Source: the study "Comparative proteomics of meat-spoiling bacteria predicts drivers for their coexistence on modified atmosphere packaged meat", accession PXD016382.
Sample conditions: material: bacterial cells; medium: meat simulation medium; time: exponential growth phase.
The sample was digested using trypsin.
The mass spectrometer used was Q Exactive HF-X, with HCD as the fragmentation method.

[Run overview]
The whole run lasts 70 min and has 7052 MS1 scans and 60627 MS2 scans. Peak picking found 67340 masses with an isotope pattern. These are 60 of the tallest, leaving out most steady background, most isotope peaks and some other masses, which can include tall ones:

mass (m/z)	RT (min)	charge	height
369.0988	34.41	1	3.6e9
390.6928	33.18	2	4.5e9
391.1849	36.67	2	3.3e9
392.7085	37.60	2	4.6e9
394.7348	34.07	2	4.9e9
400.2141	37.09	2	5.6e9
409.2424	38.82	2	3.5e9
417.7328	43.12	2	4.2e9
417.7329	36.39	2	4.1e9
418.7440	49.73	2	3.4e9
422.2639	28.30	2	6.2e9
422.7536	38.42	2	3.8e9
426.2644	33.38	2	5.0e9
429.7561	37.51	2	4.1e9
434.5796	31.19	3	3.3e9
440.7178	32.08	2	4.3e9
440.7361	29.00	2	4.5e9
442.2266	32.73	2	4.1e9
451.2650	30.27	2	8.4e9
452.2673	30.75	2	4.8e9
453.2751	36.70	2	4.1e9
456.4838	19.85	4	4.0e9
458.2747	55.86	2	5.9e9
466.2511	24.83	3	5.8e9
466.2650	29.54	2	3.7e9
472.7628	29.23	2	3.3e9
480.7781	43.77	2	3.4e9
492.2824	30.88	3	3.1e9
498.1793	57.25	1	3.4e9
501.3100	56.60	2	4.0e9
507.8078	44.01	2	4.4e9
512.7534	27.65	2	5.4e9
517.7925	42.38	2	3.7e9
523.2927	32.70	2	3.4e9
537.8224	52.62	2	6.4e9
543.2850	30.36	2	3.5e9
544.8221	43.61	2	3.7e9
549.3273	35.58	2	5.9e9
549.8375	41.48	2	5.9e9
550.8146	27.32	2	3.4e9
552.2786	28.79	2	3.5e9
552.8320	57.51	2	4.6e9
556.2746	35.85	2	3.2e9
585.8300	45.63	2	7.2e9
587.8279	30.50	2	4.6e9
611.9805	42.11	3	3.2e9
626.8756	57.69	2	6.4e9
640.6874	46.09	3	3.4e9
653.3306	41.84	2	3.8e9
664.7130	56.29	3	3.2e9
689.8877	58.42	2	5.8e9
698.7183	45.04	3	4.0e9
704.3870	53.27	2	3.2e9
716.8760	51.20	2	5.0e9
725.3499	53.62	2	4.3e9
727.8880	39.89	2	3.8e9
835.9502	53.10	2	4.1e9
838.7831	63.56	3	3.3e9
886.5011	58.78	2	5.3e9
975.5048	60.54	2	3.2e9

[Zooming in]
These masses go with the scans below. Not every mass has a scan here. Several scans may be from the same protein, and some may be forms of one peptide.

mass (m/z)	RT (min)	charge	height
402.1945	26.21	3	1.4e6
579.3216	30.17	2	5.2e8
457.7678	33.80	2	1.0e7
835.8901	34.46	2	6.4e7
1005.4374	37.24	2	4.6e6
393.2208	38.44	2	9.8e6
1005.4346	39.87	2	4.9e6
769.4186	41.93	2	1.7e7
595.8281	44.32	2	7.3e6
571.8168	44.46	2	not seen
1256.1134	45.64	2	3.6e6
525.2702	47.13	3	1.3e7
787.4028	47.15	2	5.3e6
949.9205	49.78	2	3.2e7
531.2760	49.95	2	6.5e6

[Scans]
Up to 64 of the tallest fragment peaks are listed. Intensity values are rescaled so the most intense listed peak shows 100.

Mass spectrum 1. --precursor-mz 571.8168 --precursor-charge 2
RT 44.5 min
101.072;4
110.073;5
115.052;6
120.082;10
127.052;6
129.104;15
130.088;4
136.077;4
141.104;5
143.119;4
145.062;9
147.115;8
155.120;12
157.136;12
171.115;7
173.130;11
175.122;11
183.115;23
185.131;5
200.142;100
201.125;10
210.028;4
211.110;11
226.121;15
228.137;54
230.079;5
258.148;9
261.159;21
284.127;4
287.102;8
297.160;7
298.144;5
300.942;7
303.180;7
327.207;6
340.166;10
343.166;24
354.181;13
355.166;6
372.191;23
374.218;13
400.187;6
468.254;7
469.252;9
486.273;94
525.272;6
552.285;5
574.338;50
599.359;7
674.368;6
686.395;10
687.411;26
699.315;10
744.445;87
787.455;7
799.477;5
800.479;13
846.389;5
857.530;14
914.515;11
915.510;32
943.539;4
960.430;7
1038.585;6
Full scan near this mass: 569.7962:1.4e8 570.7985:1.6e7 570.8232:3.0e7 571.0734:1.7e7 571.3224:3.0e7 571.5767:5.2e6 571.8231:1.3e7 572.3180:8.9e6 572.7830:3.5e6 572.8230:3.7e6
Assignments: nothing assigned
Proposed peptide: none found

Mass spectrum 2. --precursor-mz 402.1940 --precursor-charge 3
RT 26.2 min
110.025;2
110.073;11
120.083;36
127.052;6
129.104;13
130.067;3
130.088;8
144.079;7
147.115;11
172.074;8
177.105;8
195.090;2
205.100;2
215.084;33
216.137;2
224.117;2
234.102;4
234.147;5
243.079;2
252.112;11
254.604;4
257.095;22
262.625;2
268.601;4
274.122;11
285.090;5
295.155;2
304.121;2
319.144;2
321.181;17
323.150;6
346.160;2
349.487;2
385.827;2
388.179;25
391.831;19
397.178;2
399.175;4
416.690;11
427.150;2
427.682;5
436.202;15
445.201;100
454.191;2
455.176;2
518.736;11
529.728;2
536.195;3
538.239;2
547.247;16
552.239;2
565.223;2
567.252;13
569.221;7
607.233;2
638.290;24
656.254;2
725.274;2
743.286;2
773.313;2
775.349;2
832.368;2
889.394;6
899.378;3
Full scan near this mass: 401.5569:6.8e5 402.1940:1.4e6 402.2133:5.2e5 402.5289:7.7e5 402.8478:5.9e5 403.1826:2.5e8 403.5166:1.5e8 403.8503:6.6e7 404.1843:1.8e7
Assignments: nothing assigned
Proposed peptide: not identified

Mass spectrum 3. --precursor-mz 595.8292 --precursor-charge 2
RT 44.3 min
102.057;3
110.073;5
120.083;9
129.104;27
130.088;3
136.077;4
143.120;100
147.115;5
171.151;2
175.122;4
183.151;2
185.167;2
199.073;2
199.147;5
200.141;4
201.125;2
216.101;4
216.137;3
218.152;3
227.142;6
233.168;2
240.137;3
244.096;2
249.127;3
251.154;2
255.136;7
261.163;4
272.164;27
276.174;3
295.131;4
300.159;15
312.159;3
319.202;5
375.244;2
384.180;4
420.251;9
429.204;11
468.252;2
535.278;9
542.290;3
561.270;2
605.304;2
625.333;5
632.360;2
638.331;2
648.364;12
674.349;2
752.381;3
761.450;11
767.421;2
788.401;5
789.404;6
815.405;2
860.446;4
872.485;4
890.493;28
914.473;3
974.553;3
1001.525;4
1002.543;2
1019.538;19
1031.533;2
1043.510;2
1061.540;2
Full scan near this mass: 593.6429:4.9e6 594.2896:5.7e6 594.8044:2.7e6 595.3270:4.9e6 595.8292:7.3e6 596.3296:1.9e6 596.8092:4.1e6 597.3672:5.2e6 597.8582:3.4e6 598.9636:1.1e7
Assignments:
* 102.057 = Imm-E
* 120.083 = Imm-F
* 276.174 = b2
* 295.131 = y2
* 375.244 = b3
* 767.421 = b7
* 815.405 = y7
* 914.473 = y8
* 1061.540 = y9
Proposed peptide: KFVSFASKFE as its M+1 isotope
Probability: 0.70
Source protein: NAD(P)H-dependent oxidoreductase (KII88_03060, A0AB35FY76), if the peptide is right

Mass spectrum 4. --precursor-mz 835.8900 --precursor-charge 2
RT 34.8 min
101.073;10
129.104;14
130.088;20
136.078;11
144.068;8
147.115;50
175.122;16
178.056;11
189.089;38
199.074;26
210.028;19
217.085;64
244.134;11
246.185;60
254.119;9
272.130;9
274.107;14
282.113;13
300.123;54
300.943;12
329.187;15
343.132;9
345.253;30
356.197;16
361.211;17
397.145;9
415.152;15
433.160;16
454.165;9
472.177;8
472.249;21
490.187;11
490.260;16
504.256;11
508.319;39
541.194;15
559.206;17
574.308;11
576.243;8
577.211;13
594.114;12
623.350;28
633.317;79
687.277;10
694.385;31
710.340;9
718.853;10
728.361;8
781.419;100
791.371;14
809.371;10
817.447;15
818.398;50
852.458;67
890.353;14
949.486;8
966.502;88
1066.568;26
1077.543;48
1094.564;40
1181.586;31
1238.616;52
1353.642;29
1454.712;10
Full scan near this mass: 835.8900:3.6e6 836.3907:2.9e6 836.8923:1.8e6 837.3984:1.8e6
Assignments:
* 101.073 = Imm-Q
* 129.104 = y1-H2O
* 130.088 = y1-NH3
* 136.078 = Imm-Y
* 147.115 = y1
* 189.089 = a2
* 199.074 = b2-H2O
* 217.085 = b2
* 246.185 = y2
* 274.107 = int TDG
* 300.123 = b3-H2O
* 345.253 = y3
* 415.152 = b4-H2O
* 433.160 = b4
* 472.177 = b5-H2O
* 490.187 = b5
* 508.319 = y4
* 559.206 = b6-H2O
* 577.211 = b6
* 623.350 = y5
* 694.385 = y6
* 718.853 = y14-H2O++
* 781.419 = y7
* 852.458 = y8
* 890.353 = b9
* 966.502 = y9
* 1077.543 = y10-NH3
* 1094.564 = y10
* 1181.586 = y11
* 1238.616 = y12
* 1353.642 = y13
Proposed peptide: DTTDGSQNASADYVVK
Probability: 0.99
Source protein: LysM peptidoglycan-binding domain-containing protein (KII88_00600, A0AB35FXH7)

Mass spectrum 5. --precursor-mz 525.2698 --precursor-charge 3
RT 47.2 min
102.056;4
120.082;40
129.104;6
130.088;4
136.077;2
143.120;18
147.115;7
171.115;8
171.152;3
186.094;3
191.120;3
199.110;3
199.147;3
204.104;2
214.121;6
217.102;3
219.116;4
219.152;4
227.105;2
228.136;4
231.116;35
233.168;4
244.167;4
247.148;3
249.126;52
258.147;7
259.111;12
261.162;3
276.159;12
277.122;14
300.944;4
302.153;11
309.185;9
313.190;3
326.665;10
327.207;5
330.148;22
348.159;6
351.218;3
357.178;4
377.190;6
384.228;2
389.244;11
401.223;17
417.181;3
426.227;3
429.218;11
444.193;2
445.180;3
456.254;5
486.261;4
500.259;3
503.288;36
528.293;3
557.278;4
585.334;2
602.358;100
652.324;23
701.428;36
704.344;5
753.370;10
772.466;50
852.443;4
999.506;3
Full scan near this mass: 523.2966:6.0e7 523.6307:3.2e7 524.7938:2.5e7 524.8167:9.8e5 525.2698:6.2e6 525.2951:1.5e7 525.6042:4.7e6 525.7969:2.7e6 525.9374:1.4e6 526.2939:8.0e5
Assignments:
* 102.056 = Imm-E
* 120.082 = Imm-F
* 326.665 = y5++
* 377.190 = y6++
* 426.227 = y3
* 444.193 = b4-H2O
* 445.180 = b4-NH3
* 500.259 = y8++
* 557.278 = b5-H2O
* 652.324 = y5
* 704.344 = b6-H2O
* 753.370 = y6
* 852.443 = y7
* 999.506 = y8
Proposed peptide: QDAFIFVTPEHNR
Probability: 0.90
Source protein: NAD(P)H-dependent oxidoreductase (KII88_03060, A0AB35FY76)
Probably co-isolated: EFAVVNLEK/2 at m/z 524.79, with y1 147.115, y2 276.159, b2 277.122, b3 348.159, y3 389.244, y4 503.288, y5 602.358, y6 701.428, y7 772.466

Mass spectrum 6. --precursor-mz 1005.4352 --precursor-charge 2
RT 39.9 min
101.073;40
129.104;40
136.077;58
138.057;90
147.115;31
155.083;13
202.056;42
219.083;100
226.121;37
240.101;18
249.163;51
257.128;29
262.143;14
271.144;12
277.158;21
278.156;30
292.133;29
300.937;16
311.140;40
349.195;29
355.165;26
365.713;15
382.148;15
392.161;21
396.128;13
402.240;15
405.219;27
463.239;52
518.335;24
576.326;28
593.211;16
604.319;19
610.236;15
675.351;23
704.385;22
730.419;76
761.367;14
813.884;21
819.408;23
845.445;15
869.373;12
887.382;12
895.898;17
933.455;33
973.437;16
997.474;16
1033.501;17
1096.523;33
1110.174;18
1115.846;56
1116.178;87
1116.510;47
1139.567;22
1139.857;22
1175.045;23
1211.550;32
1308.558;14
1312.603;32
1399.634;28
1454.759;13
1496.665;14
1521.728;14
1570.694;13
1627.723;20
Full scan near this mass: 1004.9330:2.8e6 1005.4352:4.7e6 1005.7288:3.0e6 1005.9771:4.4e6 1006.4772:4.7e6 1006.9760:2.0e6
Assignments:
* 101.073 = Imm-Q
* 129.104 = y1-H2O
* 136.077 = Imm-Y
* 147.115 = y1
* 155.083 = b2-CH4SO
* 219.083 = b2
* 278.156 = y2
* 349.195 = y3
* 382.148 = b3
* 392.161 = int YGGN
* 463.239 = y4
* 576.326 = y5
* 593.211 = b6-NH3
* 610.236 = b6
* 704.385 = y6
* 819.408 = y7
* 887.382 = y16-NH3++
* 895.898 = y16++
* 933.455 = y8
* 1096.523 = y9
* 1211.550 = y10
* 1312.603 = y11
* 1399.634 = y12
* 1570.694 = y14
* 1627.723 = y15
Proposed peptide: AM[Oxidation]YGGNSTDYNDQLNAMK as its M+1 isotope
Probability: 0.99
Source protein: LysM peptidoglycan-binding domain-containing protein (KII88_00600, A0AB35FXH7)

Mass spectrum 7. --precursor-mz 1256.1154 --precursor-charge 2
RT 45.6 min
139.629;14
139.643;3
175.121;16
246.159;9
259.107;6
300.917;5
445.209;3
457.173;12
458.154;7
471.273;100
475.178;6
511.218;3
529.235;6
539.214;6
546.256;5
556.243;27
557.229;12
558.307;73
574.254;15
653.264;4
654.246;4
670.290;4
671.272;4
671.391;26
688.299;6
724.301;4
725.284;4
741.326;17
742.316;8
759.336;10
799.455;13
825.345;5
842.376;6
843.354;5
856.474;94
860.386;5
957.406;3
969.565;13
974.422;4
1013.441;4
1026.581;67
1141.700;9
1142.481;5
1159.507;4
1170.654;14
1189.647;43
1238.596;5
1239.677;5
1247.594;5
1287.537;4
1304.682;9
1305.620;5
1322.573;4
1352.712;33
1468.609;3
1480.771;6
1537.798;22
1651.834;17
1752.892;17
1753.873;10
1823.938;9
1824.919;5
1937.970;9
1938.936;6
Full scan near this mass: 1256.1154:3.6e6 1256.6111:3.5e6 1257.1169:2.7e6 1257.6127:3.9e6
Assignments:
* 175.121 = y1
* 246.159 = y2
* 259.107 = int SGN
* 457.173 = b5-H2O
* 458.154 = b5-NH3
* 471.273 = y4
* 546.256 = a6
* 556.243 = b6-H2O
* 557.229 = b6-NH3
* 558.307 = y5
* 574.254 = b6
* 670.290 = b7-H2O
* 671.272 = b7-NH3
* 671.391 = y6
* 688.299 = b7
* 741.326 = b8-H2O
* 742.316 = b8-NH3
* 759.336 = b8
* 799.455 = y7
* 842.376 = b9-H2O
* 843.354 = b9-NH3
* 856.474 = y8
* 860.386 = b9
* 957.406 = b10-NH3
* 969.565 = y9
* 974.422 = b10
* 1013.441 = b11-H2O
* 1026.581 = y10
* 1142.481 = b12-NH3
* 1159.507 = b12
* 1189.647 = y11
* 1247.594 = p-NH3++
* 1322.573 = b13
* 1352.712 = y12
* 1468.609 = b14-NH3
* 1480.771 = y13
* 1537.798 = y14
* 1651.834 = y15
* 1752.892 = y16
* 1823.938 = y17
* 1937.970 = y18
Proposed peptide: ESSGNVNATNGQYYGIGQLSPQAR
Probability: 0.99
Source protein: LysM peptidoglycan-binding domain-containing protein (KII88_00600, A0AB35FXH7)

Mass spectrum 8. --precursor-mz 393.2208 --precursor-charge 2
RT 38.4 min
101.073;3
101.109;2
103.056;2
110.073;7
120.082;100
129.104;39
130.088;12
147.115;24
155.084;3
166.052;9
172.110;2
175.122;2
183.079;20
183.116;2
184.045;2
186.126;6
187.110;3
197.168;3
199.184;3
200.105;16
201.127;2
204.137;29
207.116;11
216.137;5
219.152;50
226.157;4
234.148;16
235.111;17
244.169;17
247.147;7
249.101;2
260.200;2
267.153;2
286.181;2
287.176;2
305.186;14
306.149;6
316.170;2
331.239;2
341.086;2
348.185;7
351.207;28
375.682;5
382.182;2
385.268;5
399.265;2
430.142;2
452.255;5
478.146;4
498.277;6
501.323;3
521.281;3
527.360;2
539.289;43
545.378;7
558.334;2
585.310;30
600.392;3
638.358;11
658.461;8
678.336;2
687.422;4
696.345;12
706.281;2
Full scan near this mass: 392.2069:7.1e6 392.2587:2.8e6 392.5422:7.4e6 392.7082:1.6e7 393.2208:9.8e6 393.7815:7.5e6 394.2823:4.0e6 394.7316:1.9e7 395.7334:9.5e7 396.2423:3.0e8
Assignments:
* 101.109 = Imm-K
* 120.082 = Imm-F
* 129.104 = y1-H2O
* 130.088 = y1-NH3
* 147.115 = y1
* 207.116 = int SF-CO
* 216.137 = y2-H2O
* 219.152 = a2
* 234.148 = y2
* 235.111 = int SF
* 247.147 = b2
* 287.176 = y3-H2O
* 305.186 = y3
* 306.149 = int SFA
* 316.170 = b3-H2O
* 452.255 = y4
* 521.281 = y5-H2O
* 539.289 = y5
* 638.358 = y6
Proposed peptide: FVSFASK
Probability: 0.90
Source protein: NAD(P)H-dependent oxidoreductase (KII88_03060, A0AB35FY76)
Probably co-isolated: VSVNLVR/2 at m/z 393.75, with y1 175.122, b2 187.110, b3 286.181, y4 501.323, y5 600.392, y6 687.422

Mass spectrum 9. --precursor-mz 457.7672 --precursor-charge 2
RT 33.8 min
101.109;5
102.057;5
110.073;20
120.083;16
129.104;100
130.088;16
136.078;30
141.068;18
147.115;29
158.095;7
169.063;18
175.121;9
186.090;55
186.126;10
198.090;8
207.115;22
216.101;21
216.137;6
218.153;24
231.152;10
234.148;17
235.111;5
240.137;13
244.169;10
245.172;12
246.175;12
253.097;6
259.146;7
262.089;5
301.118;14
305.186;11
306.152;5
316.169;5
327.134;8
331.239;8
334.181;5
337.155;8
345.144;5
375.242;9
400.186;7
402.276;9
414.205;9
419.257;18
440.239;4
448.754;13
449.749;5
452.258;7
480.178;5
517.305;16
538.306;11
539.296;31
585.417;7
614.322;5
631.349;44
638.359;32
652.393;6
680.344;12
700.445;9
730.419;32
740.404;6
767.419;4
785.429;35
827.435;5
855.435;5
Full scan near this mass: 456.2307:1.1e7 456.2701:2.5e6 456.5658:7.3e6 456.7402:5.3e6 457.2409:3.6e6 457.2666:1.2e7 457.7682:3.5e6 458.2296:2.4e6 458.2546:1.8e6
Assignments:
* 101.109 = a1
* 120.083 = Imm-F
* 129.104 = y1-H2O
* 130.088 = y1-NH3
* 147.115 = y1
* 216.137 = y2-H2O
* 234.148 = y2
* 259.146 = b2-NH3
* 305.186 = y3
* 316.169 = int FVS-H2O
* 334.181 = int FVS
* 375.242 = b3
* 448.754 = p-NH3++
* 452.258 = y4
* 638.359 = y6
* 767.419 = b7
* 785.429 = y7
Proposed peptide: KFVSFASK as its M+1 isotope
Probability: 0.99
Source protein: NAD(P)H-dependent oxidoreductase (KII88_03060, A0AB35FY76)

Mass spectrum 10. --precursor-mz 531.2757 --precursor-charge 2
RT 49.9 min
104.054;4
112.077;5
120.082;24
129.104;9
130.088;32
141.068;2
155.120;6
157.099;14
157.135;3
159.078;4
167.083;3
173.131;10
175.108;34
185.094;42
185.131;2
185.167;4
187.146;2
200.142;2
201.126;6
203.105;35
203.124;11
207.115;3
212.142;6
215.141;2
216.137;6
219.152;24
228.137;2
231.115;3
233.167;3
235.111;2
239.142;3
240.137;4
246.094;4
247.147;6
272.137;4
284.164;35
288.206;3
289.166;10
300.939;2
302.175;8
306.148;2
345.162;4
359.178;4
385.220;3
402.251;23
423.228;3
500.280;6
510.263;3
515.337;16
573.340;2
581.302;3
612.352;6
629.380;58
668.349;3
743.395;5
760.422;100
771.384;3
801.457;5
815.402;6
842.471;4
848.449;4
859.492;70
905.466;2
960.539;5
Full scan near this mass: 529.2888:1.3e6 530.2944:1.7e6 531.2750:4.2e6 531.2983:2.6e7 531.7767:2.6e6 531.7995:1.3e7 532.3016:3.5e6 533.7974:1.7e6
Relative to scan 8, the neutral mass is about 276.11 Da heavier. The peaks in common include that scan's b2. Moved by the same mass: scan 8's y1 to 423.228 (y3 here), y2 to 510.263 (y4 here), y3 to 581.302 (y5 here), y5 to 815.402 (y7 here).
Assignments:
* 120.082 = Imm-F
* 219.152 = a2
* 247.147 = b2
* 423.228 = y3
* 510.263 = y4
* 581.302 = y5
* 815.402 = y7
Proposed peptide: FVSFASKFE
Probability: 0.90
Source protein: NAD(P)H-dependent oxidoreductase (KII88_03060, A0AB35FY76)
Probably co-isolated: TTVMNLLNR/2 at m/z 531.30, with b2 203.105, y2 289.166, b3 302.175, y3 402.251, y4 515.337, y5 629.380, y6 760.422, y7 859.492, y8 960.539

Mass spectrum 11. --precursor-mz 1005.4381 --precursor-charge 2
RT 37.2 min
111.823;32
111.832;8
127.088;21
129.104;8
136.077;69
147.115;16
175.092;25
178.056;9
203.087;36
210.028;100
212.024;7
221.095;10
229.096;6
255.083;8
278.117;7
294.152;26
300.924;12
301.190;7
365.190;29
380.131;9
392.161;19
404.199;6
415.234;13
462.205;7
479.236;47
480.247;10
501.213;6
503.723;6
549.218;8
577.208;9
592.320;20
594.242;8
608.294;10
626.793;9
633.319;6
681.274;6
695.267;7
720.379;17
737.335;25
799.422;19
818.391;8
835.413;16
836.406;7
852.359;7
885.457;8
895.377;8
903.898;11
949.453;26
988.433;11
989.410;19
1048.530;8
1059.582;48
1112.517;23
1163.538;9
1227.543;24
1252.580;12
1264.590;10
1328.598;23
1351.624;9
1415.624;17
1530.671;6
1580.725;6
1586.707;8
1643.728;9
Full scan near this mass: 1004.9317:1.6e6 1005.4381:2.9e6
Assignments:
* 129.104 = y1-H2O
* 136.077 = Imm-Y
* 147.115 = y1
* 175.092 = a2
* 203.087 = b2
* 221.095 = int YG
* 229.096 = int GGN
* 278.117 = int YN
* 294.152 = y2
* 301.190 = y3-CH4SO
* 365.190 = y3
* 392.161 = int YGGN
* 415.234 = y4-CH4SO
* 462.205 = y4-NH3
* 479.236 = y4
* 592.320 = y5
* 594.242 = b6
* 681.274 = b7
* 720.379 = y6
* 835.413 = y7
* 885.457 = y8-CH4SO
* 895.377 = y16-NH3++
* 903.898 = y16++
* 949.453 = y8
* 1112.517 = y9
* 1227.543 = y10
* 1264.590 = y11-CH4SO
* 1328.598 = y11
* 1351.624 = y12-CH4SO
* 1415.624 = y12
* 1586.707 = y14
* 1643.728 = y15
Proposed peptide: AMYGGNSTDYNDQLNAM[Oxidation]K as its M+1 isotope
Probability: 0.99
Source protein: LysM peptidoglycan-binding domain-containing protein (KII88_00600, A0AB35FXH7)

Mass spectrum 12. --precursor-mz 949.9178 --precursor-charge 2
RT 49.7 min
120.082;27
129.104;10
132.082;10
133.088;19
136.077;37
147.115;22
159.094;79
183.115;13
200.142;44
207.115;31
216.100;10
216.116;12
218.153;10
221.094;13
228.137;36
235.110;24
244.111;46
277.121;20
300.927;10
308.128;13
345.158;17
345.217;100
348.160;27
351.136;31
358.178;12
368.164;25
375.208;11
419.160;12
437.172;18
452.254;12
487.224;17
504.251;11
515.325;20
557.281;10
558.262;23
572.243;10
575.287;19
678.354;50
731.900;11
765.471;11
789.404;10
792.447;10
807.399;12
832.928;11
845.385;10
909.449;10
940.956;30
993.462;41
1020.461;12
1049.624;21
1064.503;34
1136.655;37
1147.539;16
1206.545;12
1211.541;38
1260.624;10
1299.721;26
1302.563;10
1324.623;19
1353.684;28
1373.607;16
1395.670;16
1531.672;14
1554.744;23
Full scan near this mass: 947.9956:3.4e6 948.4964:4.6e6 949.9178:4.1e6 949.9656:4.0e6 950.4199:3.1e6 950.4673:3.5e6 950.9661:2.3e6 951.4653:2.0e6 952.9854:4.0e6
Assignments:
* 136.077 = Imm-Y
* 159.094 = Imm-W
* 221.094 = b2
* 308.128 = b3
* 368.164 = y2
* 1020.461 = y9
* 1206.545 = y10
* 1302.563 = b12
* 1373.607 = b13
* 1531.672 = b15
Proposed peptide: YGSAENAWAHSQATGWY
Probability: 0.80
Next best: YGSEANAWAHSQATGWY (0.05)
Source protein: LysM peptidoglycan-binding domain-containing protein (KII88_00600, A0AB35FXH7), if the peptide is right
Probably co-isolated: QVFEAIM[Oxidation]AGEEPESFAK/2 at m/z 949.96, with y1 147.115, y2 218.153, b2 228.137, b3 375.208, y4 452.254, b4 504.251, b5 575.287, y6 678.354, y7 807.399, y9 993.462, y10 1064.503, y11 1211.541, y12 1324.623, y13 1395.670

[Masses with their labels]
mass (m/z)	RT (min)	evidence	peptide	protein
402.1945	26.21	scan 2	unknown	-
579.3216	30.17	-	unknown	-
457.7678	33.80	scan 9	KFVSFASK as its M+1 isotope	NAD(P)H-dependent oxidoreductase (A0AB35FY76)
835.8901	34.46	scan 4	DTTDGSQNASADYVVK	LysM peptidoglycan-binding domain-containing protein (A0AB35FXH7)
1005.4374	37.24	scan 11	AMYGGNSTDYNDQLNAM[Oxidation]K as its M+1 isotope	LysM peptidoglycan-binding domain-containing protein (A0AB35FXH7)
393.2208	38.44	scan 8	FVSFASK	NAD(P)H-dependent oxidoreductase (A0AB35FY76)
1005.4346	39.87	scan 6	AM[Oxidation]YGGNSTDYNDQLNAMK as its M+1 isotope	LysM peptidoglycan-binding domain-containing protein (A0AB35FXH7)
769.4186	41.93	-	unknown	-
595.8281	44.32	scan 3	KFVSFASKFE as its M+1 isotope (uncertain)	NAD(P)H-dependent oxidoreductase (A0AB35FY76), if the peptide is right
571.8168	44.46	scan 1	unknown	-
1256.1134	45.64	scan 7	ESSGNVNATNGQYYGIGQLSPQAR	LysM peptidoglycan-binding domain-containing protein (A0AB35FXH7)
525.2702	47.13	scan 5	QDAFIFVTPEHNR	NAD(P)H-dependent oxidoreductase (A0AB35FY76)
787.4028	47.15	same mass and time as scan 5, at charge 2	QDAFIFVTPEHNR	NAD(P)H-dependent oxidoreductase (A0AB35FY76)
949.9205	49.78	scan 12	YGSAENAWAHSQATGWY (uncertain)	LysM peptidoglycan-binding domain-containing protein (A0AB35FXH7), if the peptide is right
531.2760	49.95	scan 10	FVSFASKFE	NAD(P)H-dependent oxidoreductase (A0AB35FY76)

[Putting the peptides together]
- Scans 4, 6, 7 and 11: 3 peptides of LysM peptidoglycan-binding domain-containing protein (KII88_00600, A0AB35FXH7). These scans cover residues 28-43 and 142-183 of its 206 residues. Scan 12 may belong here too.
- Scans 5, 8, 9 and 10: 4 peptides of NAD(P)H-dependent oxidoreductase (KII88_03060, A0AB35FY76). These scans cover residues 67-79 and 172-181 of its 181 residues. Scan 3 may belong here too.